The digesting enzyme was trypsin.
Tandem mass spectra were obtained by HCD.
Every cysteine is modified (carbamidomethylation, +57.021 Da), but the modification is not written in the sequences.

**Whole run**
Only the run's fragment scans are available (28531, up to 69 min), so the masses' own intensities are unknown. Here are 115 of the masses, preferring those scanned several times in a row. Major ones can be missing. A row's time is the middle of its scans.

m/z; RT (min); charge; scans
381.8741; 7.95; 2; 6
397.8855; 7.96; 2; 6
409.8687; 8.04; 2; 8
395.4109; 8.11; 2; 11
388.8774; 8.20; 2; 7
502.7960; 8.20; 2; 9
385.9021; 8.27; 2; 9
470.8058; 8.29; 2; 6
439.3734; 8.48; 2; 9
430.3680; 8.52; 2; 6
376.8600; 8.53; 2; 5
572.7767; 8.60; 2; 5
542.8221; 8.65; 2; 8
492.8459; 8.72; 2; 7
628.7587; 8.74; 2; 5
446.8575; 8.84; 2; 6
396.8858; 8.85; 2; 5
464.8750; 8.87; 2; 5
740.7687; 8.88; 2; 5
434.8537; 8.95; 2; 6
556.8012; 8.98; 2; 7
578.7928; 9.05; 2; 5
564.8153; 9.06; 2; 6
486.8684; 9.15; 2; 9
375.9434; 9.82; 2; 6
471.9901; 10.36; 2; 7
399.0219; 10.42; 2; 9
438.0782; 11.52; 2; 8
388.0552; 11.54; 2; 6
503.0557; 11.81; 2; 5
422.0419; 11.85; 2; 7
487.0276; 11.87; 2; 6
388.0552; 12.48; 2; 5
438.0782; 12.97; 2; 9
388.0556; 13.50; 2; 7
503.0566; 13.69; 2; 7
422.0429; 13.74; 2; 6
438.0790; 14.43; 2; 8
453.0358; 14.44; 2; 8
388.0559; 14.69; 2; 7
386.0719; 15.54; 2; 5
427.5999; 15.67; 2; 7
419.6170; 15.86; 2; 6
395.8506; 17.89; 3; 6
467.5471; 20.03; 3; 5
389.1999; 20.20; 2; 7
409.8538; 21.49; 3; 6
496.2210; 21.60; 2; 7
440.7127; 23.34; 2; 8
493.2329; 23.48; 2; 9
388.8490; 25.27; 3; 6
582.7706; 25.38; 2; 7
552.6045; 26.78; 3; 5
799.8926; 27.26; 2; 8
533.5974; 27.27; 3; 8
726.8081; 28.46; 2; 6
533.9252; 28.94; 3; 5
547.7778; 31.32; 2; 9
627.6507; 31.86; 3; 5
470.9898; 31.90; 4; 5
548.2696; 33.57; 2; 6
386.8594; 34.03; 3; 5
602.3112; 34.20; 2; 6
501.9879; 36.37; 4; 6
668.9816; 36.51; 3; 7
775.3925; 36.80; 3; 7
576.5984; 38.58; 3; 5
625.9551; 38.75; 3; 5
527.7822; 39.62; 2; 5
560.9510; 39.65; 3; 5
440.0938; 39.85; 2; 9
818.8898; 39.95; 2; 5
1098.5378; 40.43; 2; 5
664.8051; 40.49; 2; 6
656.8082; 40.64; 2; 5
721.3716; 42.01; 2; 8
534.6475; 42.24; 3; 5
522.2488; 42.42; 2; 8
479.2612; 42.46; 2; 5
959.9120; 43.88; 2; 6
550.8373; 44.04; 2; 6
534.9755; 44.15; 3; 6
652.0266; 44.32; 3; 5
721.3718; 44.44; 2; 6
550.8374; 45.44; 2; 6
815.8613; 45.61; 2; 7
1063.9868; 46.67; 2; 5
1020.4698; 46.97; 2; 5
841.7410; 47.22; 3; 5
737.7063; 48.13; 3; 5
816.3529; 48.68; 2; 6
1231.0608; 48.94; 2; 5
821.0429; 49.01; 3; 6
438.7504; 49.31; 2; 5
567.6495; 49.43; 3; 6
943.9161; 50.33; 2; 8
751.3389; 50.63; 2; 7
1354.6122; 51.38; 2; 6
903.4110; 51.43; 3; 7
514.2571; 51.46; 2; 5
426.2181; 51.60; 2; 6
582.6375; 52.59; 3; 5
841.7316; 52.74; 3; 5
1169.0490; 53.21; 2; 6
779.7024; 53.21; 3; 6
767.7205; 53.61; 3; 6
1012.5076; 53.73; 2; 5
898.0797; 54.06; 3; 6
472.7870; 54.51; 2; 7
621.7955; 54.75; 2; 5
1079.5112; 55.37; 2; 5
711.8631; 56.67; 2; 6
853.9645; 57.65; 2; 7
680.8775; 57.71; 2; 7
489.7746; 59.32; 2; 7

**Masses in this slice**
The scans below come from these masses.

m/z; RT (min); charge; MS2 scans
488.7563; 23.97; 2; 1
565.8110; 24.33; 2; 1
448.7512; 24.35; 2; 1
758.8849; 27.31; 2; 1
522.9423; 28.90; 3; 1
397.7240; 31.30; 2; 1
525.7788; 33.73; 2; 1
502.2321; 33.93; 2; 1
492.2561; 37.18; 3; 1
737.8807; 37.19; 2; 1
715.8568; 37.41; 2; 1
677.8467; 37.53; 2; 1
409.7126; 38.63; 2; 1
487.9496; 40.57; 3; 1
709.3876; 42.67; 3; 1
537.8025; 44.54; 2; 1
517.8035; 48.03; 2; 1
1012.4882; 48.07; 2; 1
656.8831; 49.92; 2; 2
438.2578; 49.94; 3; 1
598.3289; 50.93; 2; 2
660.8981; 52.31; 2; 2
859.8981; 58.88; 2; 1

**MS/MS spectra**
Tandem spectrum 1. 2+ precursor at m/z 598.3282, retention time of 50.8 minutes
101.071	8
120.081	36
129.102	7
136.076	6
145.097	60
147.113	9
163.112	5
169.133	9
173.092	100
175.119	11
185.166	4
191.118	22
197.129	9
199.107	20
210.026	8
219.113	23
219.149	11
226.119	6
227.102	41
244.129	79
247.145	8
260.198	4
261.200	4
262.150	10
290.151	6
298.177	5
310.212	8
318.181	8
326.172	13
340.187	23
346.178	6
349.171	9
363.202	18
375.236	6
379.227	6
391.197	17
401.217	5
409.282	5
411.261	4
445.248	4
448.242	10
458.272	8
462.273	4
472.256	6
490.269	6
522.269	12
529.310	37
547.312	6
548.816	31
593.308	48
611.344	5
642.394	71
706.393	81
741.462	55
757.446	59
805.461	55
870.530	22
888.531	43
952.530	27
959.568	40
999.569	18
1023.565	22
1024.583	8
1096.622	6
Matched peaks: 175.119 y1, 262.150 y2, 375.236 y3, 522.269 y4, 593.308 y5, 706.393 y6, 805.461 y7, 952.530 y8, 1023.565 y9, 173.092 b2, 244.129 b3, 391.197 b4, 490.269 b5, 458.272 y4-CH4SO, 529.310 y5-CH4SO, 642.394 y6-CH4SO, 741.462 y7-CH4SO, 888.531 y8-CH4SO, 959.568 y9-CH4SO, 226.119 b3-H2O, 472.256 b5-H2O, 145.097 a2, 363.202 a4, 462.273 a5, 191.118 internal-AF-CO, 219.113 internal-AF, 219.149 internal-FV-CO, 247.145 internal-FV, 290.151 internal-AAF, 318.181 internal-AFV, 445.248 internal-LAM[Oxidation]L, 120.081 Imm-F
Likeliest peptide: TAAFVLAM[Oxidation]LSR (0.99)
Likely also present: VPELPLVVSDK [z=2] - 147.113 y1, 197.129 b2, 326.172 b3, 349.171 y3, 448.242 y4, 547.312 y5, 757.446 y7, 870.530 y8, 999.569 y9, 1096.622 y10

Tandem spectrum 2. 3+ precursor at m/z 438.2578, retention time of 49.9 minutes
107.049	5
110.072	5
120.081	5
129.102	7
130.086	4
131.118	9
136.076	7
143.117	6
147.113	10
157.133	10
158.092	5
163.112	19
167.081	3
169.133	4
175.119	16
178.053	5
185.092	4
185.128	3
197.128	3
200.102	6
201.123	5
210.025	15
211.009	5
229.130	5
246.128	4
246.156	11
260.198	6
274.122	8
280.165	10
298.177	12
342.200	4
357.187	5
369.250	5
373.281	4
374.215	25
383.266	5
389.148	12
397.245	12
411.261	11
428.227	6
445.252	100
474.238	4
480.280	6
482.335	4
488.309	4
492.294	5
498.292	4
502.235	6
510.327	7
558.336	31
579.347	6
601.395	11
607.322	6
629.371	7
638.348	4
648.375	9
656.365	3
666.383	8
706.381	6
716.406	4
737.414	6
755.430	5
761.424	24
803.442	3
Matched peaks: 175.119 y1, 246.156 y2, 374.215 y3, 445.252 y4, 558.336 y5, 629.371 y6, 716.406 y7, 803.442 y8, 197.128 b2, 397.245 b4, 510.327 b5, 755.430 b8, 158.092 y1-NH3, 229.130 y2-NH3, 357.187 y3-NH3, 428.227 y4-NH3, 579.347 b6-H2O, 666.383 b7-H2O, 737.414 b8-H2O, 169.133 a2, 369.250 a4, 482.335 a5, 157.133 internal-AI-CO, 167.081 internal-PS-H2O, 185.092 internal-PS, 185.128 internal-AI, 200.102 internal-AQ, 201.123 internal-SL, 280.165 internal-PSL-H2O, 298.177 internal-PSL, 411.261 internal-PSLI, 498.292 internal-PSLIS
Likeliest peptide: VPSLISSAIAQAR (0.99)

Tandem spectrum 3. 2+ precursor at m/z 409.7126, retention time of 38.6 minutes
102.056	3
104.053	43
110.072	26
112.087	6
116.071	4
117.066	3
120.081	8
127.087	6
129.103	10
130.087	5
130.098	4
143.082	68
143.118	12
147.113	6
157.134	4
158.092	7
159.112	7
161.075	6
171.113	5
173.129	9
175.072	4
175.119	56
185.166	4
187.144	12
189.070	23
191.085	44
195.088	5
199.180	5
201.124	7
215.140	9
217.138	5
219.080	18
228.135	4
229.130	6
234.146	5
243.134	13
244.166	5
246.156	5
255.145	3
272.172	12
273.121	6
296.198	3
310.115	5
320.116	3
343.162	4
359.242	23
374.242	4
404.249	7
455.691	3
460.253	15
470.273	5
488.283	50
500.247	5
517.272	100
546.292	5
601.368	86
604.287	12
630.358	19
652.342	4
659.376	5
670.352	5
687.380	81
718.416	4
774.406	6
Matched peaks: 175.119 y1, 460.253 y4, 517.272 y5, 630.358 y6, 687.380 y7, 189.070 b2, 158.092 y1-NH3, 273.121 y2-NH3, 500.247 y5-NH3, 670.352 y7-NH3, 161.075 a2, 228.135 internal-GIG, 343.162 internal-GGLD, 104.053 Imm-M, 112.087 Imm-R-NH3
Likeliest peptide: MGIGGLDR (0.99)

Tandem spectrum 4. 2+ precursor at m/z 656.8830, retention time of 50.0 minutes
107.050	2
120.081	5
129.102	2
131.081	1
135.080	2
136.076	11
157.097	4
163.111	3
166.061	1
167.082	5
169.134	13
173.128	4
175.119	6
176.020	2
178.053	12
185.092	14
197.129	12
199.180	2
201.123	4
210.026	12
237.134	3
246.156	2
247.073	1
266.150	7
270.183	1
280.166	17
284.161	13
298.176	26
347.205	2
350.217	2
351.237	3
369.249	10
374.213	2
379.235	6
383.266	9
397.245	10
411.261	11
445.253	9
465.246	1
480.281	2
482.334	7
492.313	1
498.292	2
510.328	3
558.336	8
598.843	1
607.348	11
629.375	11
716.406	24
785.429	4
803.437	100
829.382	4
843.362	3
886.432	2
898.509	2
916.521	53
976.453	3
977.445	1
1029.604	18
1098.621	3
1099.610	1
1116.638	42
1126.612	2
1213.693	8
Same neutral mass as scan 2, at another charge and at about the same time. Recurring here: scan 2's y1, y2, y3, y4, y5, y6, y7 and y8.
Matched peaks: 175.119 y1, 246.156 y2, 374.213 y3, 445.253 y4, 558.336 y5, 629.375 y6, 716.406 y7, 803.437 y8, 916.521 y9, 1029.604 y10, 1116.638 y11, 1213.693 y12, 607.348 y12^2, 197.129 b2, 284.161 b3, 397.245 b4, 510.328 b5, 785.429 y8-H2O, 898.509 y9-H2O, 1098.621 y11-H2O, 1099.610 y11-NH3, 266.150 b3-H2O, 379.235 b4-H2O, 492.313 b5-H2O, 169.134 a2, 369.249 a4, 482.334 a5, 157.097 internal-PS-CO, 167.082 internal-PS-H2O, 173.128 internal-SL-CO, 185.092 internal-PS, 201.123 internal-SL, 280.166 internal-PSL-H2O, 298.176 internal-PSL, 411.261 internal-PSLI, 498.292 internal-PSLIS
Likeliest peptide: VPSLISSAIAQAR (0.99)

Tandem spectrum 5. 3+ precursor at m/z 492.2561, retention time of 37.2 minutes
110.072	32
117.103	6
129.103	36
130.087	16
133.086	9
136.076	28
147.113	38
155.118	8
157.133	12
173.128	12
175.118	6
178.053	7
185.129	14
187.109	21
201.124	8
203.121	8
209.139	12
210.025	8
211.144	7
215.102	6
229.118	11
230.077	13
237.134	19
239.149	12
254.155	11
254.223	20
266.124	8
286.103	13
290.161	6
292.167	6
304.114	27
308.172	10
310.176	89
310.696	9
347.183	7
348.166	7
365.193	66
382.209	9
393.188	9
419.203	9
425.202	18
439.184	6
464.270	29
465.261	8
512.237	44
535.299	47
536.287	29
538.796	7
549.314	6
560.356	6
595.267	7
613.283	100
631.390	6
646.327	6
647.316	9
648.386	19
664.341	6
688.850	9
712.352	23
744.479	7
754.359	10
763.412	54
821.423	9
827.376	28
Matched peaks: 147.113 y1, 310.176 y2, 425.202 y3, 512.237 y4, 613.283 y5, 712.352 y6, 827.376 y7, 365.193 b3, 535.299 b5, 648.386 b6, 763.412 b7, 382.209 b7^2, 129.103 y1-H2O, 130.087 y1-NH3, 292.167 y2-H2O, 595.267 y5-H2O, 347.183 b3-H2O, 348.166 b3-NH3, 157.133 internal-AL-CO, 173.128 internal-VT-CO, 185.129 internal-AL, 187.109 internal-DV-CO, 201.124 internal-VT, 209.139 internal-HV-CO, 215.102 internal-DV, 229.118 internal-LD, 237.134 internal-HV, 266.124 internal-QH, 286.103 internal-TSD-H2O, 304.114 internal-TSD, 308.172 internal-HVA, 110.072 Imm-H, 136.076 Imm-Y
Likeliest peptide: VQHVALDVTSDYK (0.99)

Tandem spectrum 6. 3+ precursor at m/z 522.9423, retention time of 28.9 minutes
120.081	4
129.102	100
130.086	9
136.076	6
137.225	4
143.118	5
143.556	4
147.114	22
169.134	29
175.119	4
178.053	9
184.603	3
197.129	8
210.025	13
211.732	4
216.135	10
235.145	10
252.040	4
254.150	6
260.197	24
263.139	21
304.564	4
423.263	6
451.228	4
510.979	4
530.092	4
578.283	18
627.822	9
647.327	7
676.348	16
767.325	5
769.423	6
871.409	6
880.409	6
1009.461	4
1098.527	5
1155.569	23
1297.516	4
Matched peaks: 147.114 y1, 647.327 y5, 871.409 y7, 1155.569 y11, 578.283 y11^2, 627.822 y12^2, 676.348 y13^2, 216.135 b2, 235.145 b5^2, 129.102 y1-H2O, 130.086 y1-NH3, 254.150 internal-PVG
Likeliest peptide: SKPVGGGLSHEELEK (0.99)

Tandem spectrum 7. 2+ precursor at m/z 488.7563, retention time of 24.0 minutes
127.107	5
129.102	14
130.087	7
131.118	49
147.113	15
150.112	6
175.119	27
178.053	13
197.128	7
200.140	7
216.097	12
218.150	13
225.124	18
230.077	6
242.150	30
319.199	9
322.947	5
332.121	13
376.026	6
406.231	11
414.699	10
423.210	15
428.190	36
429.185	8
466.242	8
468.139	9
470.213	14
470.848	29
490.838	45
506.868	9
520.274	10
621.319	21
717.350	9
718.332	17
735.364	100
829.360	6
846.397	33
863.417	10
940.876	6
Matched peaks: 147.113 y1, 218.150 y2, 319.199 y3, 406.231 y4, 520.274 y5, 621.319 y6, 735.364 y7, 863.417 y8, 242.150 b2, 129.102 y1-H2O, 130.087 y1-NH3, 200.140 y2-H2O, 717.350 y7-H2O, 718.332 y7-NH3, 846.397 y8-NH3, 423.210 y8-H2O^2, 225.124 b2-NH3, 216.097 internal-NT
Likeliest peptide: LQNTNSTAK (0.99)

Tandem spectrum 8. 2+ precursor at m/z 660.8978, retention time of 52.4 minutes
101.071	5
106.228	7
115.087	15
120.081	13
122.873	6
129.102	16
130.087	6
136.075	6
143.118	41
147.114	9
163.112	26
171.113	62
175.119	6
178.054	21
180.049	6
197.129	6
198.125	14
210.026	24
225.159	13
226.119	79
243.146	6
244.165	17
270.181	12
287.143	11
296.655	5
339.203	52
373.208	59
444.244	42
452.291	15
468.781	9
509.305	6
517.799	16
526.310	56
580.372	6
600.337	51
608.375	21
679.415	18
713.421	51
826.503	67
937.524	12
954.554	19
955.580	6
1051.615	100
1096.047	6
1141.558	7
Matched peaks: 147.114 y1, 373.208 y3, 444.244 y4, 600.337 y6, 713.421 y7, 826.503 y8, 954.554 y9, 1051.615 y10, 526.310 y10^2, 171.113 b2, 270.181 b3, 608.375 b6, 129.102 y1-H2O, 130.087 y1-NH3, 468.781 y9-H2O^2, 517.799 y10-NH3^2, 143.118 a2, 197.129 internal-VP, 198.125 internal-PQ-CO, 226.119 internal-PQ, 339.203 internal-PQL, 509.305 internal-PQLIG, 101.071 Imm-Q
Likeliest peptide: GLVPQLIGVAPEK (0.99)

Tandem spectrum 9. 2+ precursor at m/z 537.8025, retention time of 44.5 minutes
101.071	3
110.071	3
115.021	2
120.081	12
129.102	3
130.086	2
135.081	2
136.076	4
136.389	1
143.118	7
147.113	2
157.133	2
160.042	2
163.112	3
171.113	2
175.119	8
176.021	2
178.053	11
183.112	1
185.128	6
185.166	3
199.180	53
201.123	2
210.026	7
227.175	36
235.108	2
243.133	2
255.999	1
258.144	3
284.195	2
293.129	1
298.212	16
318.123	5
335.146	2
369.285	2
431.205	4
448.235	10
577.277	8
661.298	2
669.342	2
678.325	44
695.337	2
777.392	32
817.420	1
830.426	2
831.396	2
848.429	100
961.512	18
Matched peaks: 175.119 y1, 335.146 y2, 448.235 y3, 577.277 y4, 678.325 y5, 777.392 y6, 848.429 y7, 961.512 y8, 227.175 b2, 298.212 b3, 318.123 y2-NH3, 431.205 y3-NH3, 661.298 y5-NH3, 830.426 y7-H2O, 831.396 y7-NH3, 199.180 a2, 143.118 internal-AV-CO, 157.133 internal-LA-CO, 171.113 internal-AV, 183.112 internal-VT-H2O, 185.128 internal-LA, 201.123 internal-VT, 243.133 internal-EL, 284.195 internal-LAV
Likeliest peptide: ILAVTELCR (0.99)

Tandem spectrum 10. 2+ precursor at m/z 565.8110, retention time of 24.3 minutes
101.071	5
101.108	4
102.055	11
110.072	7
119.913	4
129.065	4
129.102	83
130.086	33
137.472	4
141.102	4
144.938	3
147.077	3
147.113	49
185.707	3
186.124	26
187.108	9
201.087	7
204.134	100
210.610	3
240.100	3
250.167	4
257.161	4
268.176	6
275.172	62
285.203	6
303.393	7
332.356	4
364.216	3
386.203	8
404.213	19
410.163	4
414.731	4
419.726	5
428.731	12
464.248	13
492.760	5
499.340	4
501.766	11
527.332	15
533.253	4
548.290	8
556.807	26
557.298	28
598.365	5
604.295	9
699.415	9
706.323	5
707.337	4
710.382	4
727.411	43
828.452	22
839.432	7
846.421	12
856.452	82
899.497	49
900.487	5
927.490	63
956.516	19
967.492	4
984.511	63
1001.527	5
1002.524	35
Matched peaks: 147.113 y1, 204.134 y2, 275.172 y3, 404.213 y4, 533.253 y5, 604.295 y6, 846.421 y8, 1002.524 y9, 501.766 y9^2, 285.203 b2, 527.332 b4, 598.365 b5, 727.411 b6, 856.452 b7, 428.731 b7^2, 927.490 b8, 464.248 b8^2, 984.511 b9, 492.760 b9^2, 129.102 y1-H2O, 130.086 y1-NH3, 186.124 y2-H2O, 187.108 y2-NH3, 257.161 y3-H2O, 386.203 y4-H2O, 268.176 b2-NH3, 710.382 b6-NH3, 839.432 b7-NH3, 419.726 b7-H2O^2, 967.492 b9-NH3, 101.108 a1, 699.415 a6, 899.497 a8, 956.516 a9, 556.807 parent-H2O^2, 557.298 parent-NH3^2, 101.071 internal-AG-CO, 129.065 internal-AG, 201.087 internal-EA, 102.055 Imm-E
Likeliest peptide: KRLEAEEAGK (0.99)

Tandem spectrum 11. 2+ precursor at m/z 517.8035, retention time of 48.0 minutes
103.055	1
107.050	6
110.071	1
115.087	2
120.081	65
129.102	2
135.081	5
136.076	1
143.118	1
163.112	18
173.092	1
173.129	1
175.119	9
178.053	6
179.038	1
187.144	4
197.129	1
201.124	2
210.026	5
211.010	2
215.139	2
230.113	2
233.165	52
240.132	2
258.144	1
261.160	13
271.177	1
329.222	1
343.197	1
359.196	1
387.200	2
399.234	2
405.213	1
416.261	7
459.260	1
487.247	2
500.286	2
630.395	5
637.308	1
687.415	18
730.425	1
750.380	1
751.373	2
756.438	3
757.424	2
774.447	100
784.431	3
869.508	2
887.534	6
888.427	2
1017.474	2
Matched peaks: 175.119 y1, 416.261 y4, 630.395 y6, 687.415 y7, 774.447 y8, 887.534 y9, 261.160 b2, 405.213 b4, 271.177 y2-NH3, 399.234 y4-NH3, 756.438 y8-H2O, 757.424 y8-NH3, 387.200 b4-H2O, 500.286 b5-H2O, 233.165 a2, 173.129 internal-LS-CO, 187.144 internal-IT-CO, 197.129 internal-IT-H2O, 201.124 internal-LS, 215.139 internal-IT, 230.113 internal-TGA, 240.132 internal-LSG-H2O, 258.144 internal-LSG, 343.197 internal-ITGA, 359.196 internal-SGIT, 120.081 Imm-F
Likeliest peptide: FLSGITGALR (0.99)

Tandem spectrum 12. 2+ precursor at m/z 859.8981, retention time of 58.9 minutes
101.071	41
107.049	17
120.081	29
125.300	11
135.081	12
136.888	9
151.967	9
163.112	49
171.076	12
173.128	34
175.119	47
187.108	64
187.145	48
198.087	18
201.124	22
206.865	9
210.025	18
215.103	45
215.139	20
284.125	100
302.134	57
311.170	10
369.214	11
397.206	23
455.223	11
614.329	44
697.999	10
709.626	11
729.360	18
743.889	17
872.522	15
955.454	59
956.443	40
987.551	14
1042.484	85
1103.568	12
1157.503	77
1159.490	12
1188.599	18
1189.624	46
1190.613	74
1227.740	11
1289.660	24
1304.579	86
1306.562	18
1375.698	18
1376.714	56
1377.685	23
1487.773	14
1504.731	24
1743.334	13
Matched peaks: 175.119 y1, 614.329 y4, 729.360 y5, 955.454 y7, 1042.484 y8, 1157.503 y9, 1304.579 y10, 215.103 b2, 302.134 b3, 284.125 b3-H2O, 397.206 b4-H2O, 187.108 a2, 173.128 internal-SI-CO, 201.124 internal-SI, 120.081 Imm-F
Likeliest peptide: DVSIFDSPEDYYLR (0.99)

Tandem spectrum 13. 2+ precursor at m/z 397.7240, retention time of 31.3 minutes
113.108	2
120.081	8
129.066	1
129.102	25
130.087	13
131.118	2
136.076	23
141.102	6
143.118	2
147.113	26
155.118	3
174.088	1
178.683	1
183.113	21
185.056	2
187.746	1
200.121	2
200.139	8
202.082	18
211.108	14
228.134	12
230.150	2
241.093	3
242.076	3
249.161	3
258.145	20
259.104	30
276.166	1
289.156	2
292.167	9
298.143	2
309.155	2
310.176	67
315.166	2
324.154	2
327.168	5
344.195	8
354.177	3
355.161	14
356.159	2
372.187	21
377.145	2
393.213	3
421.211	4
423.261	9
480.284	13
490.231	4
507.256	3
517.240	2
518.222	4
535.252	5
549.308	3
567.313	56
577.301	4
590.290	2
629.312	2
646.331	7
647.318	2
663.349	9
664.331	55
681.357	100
Matched peaks: 147.113 y1, 310.176 y2, 423.261 y3, 480.284 y4, 567.313 y5, 681.357 y6, 228.134 b2, 315.166 b3, 372.187 b4, 129.102 y1-H2O, 130.087 y1-NH3, 292.167 y2-H2O, 549.308 y5-H2O, 663.349 y6-H2O, 664.331 y6-NH3, 211.108 b2-NH3, 298.143 b3-NH3, 354.177 b4-H2O, 355.161 b4-NH3, 200.139 a2, 344.195 a4, 174.088 internal-NS-CO, 202.082 internal-NS, 241.093 internal-NSG-H2O, 258.145 internal-SGL, 259.104 internal-NSG, 421.211 internal-SGLY, 136.076 Imm-Y
Likeliest peptide: INSGLYK (0.99)

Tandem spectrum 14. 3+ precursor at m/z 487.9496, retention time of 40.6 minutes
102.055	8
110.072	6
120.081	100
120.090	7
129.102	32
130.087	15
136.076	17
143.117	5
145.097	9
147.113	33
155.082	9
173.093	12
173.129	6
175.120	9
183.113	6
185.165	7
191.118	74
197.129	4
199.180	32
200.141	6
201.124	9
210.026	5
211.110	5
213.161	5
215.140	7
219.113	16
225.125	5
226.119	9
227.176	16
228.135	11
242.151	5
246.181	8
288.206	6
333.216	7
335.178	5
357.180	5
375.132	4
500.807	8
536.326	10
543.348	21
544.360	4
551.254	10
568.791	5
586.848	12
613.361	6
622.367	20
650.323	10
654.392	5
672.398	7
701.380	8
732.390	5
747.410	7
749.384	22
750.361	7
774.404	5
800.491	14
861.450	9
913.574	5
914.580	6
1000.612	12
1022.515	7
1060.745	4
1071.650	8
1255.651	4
Matched peaks: 147.113 y1, 246.181 y2, 333.216 y3, 543.348 y5, 672.398 y6, 800.491 y7, 913.574 y8, 1000.612 y9, 500.807 y9^2, 1071.650 y10, 536.326 y10^2, 586.848 y11^2, 622.367 y12^2, 219.113 b2, 129.102 y1-H2O, 130.087 y1-NH3, 215.140 y4-NH3^2, 654.392 y6-H2O, 613.361 y12-H2O^2, 191.118 a2, 145.097 internal-AT-CO, 155.082 internal-AT-H2O, 173.093 internal-AT, 173.129 internal-SL-CO, 183.113 internal-SL-H2O, 201.124 internal-SL, 102.055 Imm-E, 120.081 Imm-F, 914.580 y8+i
Likeliest peptide: AFATASLKEPISVK (0.99)
Likely also present: IIVVTDGMK [z=2] - 227.176 b2, 335.178 y3, 551.254 y5, 650.323 y6, 749.384 y7

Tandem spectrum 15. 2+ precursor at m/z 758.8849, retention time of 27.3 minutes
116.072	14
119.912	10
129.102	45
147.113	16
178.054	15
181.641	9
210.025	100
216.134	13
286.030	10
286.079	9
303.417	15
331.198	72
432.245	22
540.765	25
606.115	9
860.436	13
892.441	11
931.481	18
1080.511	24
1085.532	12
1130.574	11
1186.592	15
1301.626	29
Matched peaks: 147.113 y1, 331.198 y3, 432.245 y4, 860.436 y8, 931.481 y9, 1130.574 y11, 1301.626 y13, 216.134 b2, 1085.532 b11, 129.102 y1-H2O
Likeliest peptide: SKGNAQAADEITPSK (0.99)

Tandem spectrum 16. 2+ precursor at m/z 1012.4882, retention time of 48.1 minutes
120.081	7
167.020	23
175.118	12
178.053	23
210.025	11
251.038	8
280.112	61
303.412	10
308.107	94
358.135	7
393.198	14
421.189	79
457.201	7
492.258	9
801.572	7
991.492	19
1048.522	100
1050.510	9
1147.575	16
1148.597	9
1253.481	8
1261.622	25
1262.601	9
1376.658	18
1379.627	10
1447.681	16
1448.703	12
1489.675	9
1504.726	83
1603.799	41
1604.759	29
Matched peaks: 175.118 y1, 991.492 y8, 1048.522 y9, 1147.575 y10, 1261.622 y11, 1376.658 y12, 1447.681 y13, 1504.726 y14, 1603.799 y15, 308.107 b2, 421.189 b3, 280.112 a2, 393.198 a3, 358.135 internal-GADN, 120.081 Imm-F
Likeliest peptide: CFIVGADNVGSTQMQQIR (0.99)

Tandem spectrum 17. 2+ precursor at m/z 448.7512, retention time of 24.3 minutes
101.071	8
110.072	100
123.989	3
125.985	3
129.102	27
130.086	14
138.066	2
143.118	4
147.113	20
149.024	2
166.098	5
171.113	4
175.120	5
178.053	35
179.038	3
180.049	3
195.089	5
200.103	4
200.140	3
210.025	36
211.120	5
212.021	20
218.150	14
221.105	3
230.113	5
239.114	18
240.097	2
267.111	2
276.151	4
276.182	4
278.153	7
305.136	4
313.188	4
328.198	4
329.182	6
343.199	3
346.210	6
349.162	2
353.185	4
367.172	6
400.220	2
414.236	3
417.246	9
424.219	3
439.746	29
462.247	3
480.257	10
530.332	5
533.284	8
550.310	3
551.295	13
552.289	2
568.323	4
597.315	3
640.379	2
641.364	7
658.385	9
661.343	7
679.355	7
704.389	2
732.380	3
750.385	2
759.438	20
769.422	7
Matched peaks: 147.113 y1, 218.150 y2, 346.210 y3, 417.246 y4, 530.332 y5, 658.385 y6, 759.438 y7, 239.114 b2, 367.172 b3, 480.257 b4, 551.295 b5, 276.151 b5^2, 679.355 b6, 750.385 b7, 129.102 y1-H2O, 130.086 y1-NH3, 200.140 y2-H2O, 328.198 y3-H2O, 329.182 y3-NH3, 400.220 y4-NH3, 641.364 y6-NH3, 221.105 b2-H2O, 349.162 b3-H2O, 462.247 b4-H2O, 533.284 b5-H2O, 661.343 b6-H2O, 732.380 b7-H2O, 211.120 a2, 439.746 parent-H2O^2, 200.103 internal-AQ, 230.113 internal-TQ, 313.188 internal-QIA, 343.199 internal-TQI, 414.236 internal-TQIA, 101.071 Imm-Q, 110.072 Imm-H
Likeliest peptide: HTQIAQAK (0.50); else HTQLAQAK (0.50)
Mass alone cannot separate the I and L versions.

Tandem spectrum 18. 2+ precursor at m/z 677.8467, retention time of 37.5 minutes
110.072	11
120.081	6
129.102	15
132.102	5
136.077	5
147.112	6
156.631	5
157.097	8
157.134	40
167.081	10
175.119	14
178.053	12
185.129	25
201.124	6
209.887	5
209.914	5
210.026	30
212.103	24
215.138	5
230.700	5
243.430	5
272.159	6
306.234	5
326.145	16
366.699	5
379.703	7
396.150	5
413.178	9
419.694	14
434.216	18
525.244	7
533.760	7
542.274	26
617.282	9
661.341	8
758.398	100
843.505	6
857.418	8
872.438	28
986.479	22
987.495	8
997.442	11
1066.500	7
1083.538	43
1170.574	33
Matched peaks: 175.119 y1, 434.216 y3, 661.341 y5, 758.398 y6, 379.703 y6^2, 872.438 y7, 986.479 y8, 1083.538 y9, 542.274 y9^2, 1170.574 y10, 185.129 b2, 272.159 b3, 1066.500 y9-NH3, 533.760 y9-NH3^2, 157.134 a2, 201.124 internal-IS, 212.103 internal-PN, 326.145 internal-PNN, 413.178 internal-SPNN
Likeliest peptide: AISPNNPNIMQR (0.99)

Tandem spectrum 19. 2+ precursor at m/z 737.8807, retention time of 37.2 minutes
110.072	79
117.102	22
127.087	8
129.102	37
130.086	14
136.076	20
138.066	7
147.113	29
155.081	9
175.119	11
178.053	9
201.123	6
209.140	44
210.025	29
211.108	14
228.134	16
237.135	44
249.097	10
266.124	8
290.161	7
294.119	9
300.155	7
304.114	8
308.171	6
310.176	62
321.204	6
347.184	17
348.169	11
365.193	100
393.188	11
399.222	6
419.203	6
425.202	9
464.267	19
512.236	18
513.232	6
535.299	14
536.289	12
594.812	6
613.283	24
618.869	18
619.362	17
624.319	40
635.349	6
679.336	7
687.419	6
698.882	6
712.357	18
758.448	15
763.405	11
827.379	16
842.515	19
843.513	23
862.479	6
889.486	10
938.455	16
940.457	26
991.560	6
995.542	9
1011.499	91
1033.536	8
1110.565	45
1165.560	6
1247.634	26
The same neutral mass as scan 5, at another charge and at about the same time. Shared peaks include scan 5's b7, y1, y2, y3, y4, y5, y6 and y7.
Matched peaks: 147.113 y1, 310.176 y2, 425.202 y3, 512.236 y4, 613.283 y5, 712.357 y6, 827.379 y7, 940.457 y8, 1011.499 y9, 1110.565 y10, 1247.634 y11, 624.319 y11^2, 228.134 b2, 365.193 b3, 464.267 b4, 535.299 b5, 763.405 b7, 862.479 b8, 129.102 y1-H2O, 130.086 y1-NH3, 679.336 y12-H2O^2, 211.108 b2-NH3, 347.184 b3-H2O, 348.169 b3-NH3, 1033.536 b10-NH3, 201.123 internal-VT, 209.140 internal-HV-CO, 237.135 internal-HV, 266.124 internal-QH, 300.155 internal-ALD, 304.114 internal-TSD, 308.171 internal-HVA, 399.222 internal-VALD, 110.072 Imm-H, 136.076 Imm-Y
Likeliest peptide: VQHVALDVTSDYK (0.99)

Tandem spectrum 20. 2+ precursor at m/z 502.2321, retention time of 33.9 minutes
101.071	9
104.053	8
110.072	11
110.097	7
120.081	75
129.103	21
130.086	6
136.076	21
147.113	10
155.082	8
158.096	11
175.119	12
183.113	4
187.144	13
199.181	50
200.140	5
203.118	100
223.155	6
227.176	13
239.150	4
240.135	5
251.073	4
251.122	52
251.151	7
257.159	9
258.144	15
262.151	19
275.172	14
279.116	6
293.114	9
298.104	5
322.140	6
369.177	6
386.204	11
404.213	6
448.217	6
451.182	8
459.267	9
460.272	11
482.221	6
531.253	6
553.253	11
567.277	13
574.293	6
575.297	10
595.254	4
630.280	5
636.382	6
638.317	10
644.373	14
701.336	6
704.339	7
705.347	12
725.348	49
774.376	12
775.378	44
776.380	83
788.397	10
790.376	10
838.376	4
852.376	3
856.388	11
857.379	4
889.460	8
Matched peaks: 147.113 y1, 275.172 y2, 404.213 y3, 567.277 y4, 638.317 y5, 725.348 y6, 856.388 y7, 279.116 b2, 129.103 y1-H2O, 130.086 y1-NH3, 257.159 y2-H2O, 258.144 y2-NH3, 386.204 y3-H2O, 838.376 y7-H2O, 251.122 a2, 322.140 internal-SAY, 451.182 internal-SAYE, 101.071 Imm-Q, 104.053 Imm-M, 120.081 Imm-F, 136.076 Imm-Y
Likeliest peptide: FMSAYEQK (0.99)

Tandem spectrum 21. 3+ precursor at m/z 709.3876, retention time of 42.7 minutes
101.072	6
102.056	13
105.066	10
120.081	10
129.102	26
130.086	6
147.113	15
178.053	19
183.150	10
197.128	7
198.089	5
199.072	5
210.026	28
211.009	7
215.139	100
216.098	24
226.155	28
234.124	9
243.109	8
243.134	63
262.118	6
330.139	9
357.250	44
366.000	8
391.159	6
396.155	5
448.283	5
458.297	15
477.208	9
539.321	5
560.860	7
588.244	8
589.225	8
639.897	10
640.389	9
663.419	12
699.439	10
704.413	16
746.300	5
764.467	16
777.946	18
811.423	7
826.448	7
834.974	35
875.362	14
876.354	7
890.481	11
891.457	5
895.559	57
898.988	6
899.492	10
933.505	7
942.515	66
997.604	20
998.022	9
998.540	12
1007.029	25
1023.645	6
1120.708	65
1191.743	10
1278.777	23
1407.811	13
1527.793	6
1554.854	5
Matched peaks: 147.113 y1, 357.250 y3, 458.297 y4, 699.439 y6, 895.559 y8, 448.283 y8^2, 1023.645 y9, 1120.708 y10, 560.860 y10^2, 1191.743 y11, 1278.777 y12, 639.897 y12^2, 1407.811 y13, 704.413 y13^2, 777.946 y14^2, 834.974 y15^2, 942.515 y17^2, 1007.029 y18^2, 243.134 b2, 129.102 y1-H2O, 130.086 y1-NH3, 826.448 y15-NH3^2, 890.481 y16-NH3^2, 933.505 y17-H2O^2, 998.022 y18-H2O^2, 215.139 a2, 197.128 internal-PV, 198.089 internal-SQ-H2O, 216.098 internal-SQ, 226.155 internal-PK, 234.124 internal-NF-CO, 243.109 internal-QN, 262.118 internal-NF, 330.139 internal-SQN, 391.159 internal-NFE, 477.208 internal-SQNF, 539.321 internal-PVLQT, 663.419 internal-PKPVLQ, 101.072 Imm-Q, 102.056 Imm-E, 120.081 Imm-F
Likeliest peptide: IESQNFESAPKPVLQTPIK (0.99)

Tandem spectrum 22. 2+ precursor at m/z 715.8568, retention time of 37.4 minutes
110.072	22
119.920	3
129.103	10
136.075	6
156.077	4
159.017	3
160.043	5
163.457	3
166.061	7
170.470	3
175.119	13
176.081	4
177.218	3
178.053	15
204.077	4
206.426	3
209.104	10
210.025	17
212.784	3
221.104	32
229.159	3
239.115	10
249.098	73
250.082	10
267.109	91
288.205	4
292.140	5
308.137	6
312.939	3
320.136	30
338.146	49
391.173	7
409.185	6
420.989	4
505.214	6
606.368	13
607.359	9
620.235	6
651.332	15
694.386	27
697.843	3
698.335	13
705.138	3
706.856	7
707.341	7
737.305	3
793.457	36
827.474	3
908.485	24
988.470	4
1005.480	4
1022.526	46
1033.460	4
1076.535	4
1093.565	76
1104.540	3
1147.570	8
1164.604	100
Matched peaks: 175.119 y1, 288.205 y2, 607.359 y5, 694.386 y6, 793.457 y7, 908.485 y8, 1022.526 y9, 1093.565 y10, 1164.604 y11, 651.332 y12^2, 267.109 b2, 338.146 b3, 409.185 b4, 1076.535 y10-NH3, 1147.570 y11-NH3, 249.098 b2-H2O, 320.136 b3-H2O, 391.173 b4-H2O, 505.214 b5-H2O, 239.115 a2, 706.856 parent-H2O^2, 707.341 parent-NH3^2, 209.104 internal-HA, 110.072 Imm-H
Likeliest peptide: EHAANDVSFATIR (0.99)

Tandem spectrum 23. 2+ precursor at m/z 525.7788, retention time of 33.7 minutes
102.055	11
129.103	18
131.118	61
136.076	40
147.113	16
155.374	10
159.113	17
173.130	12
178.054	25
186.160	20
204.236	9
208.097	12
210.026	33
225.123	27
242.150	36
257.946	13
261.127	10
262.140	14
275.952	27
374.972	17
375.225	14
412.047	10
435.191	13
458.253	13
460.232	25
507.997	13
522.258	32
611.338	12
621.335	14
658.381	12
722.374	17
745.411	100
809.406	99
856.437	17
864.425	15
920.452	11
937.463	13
Matched peaks: 147.113 y1, 262.140 y2, 375.225 y3, 522.258 y4, 621.335 y5, 722.374 y6, 809.406 y7, 937.463 y8, 242.150 b2, 129.103 y1-H2O, 658.381 y6-CH4SO, 745.411 y7-CH4SO, 460.232 y8-H2O^2, 225.123 b2-NH3, 435.191 internal-STVM[Oxidation]
Likeliest peptide: IQSTVM[Oxidation]LDK (0.99)

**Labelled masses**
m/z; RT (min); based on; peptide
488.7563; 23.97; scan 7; LQNTNSTAK
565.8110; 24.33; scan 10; KRLEAEEAGK
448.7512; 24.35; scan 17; HTQIAQAK (I or L uncertain)
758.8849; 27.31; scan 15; SKGNAQAADEITPSK
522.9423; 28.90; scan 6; SKPVGGGLSHEELEK
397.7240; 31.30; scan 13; INSGLYK
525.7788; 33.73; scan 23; IQSTVM[Oxidation]LDK
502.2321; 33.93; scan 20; FMSAYEQK
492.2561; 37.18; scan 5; VQHVALDVTSDYK
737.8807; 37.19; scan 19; VQHVALDVTSDYK
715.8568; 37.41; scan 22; EHAANDVSFATIR
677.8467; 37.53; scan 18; AISPNNPNIMQR
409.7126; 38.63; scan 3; MGIGGLDR
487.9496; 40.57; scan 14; AFATASLKEPISVK
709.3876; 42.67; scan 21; IESQNFESAPKPVLQTPIK
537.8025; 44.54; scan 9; ILAVTELCR
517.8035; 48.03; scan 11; FLSGITGALR
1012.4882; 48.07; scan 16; CFIVGADNVGSTQMQQIR
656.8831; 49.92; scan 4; VPSLISSAIAQAR
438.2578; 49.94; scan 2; VPSLISSAIAQAR
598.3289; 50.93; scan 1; TAAFVLAM[Oxidation]LSR
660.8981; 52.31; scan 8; GLVPQLIGVAPEK
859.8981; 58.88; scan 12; DVSIFDSPEDYYLR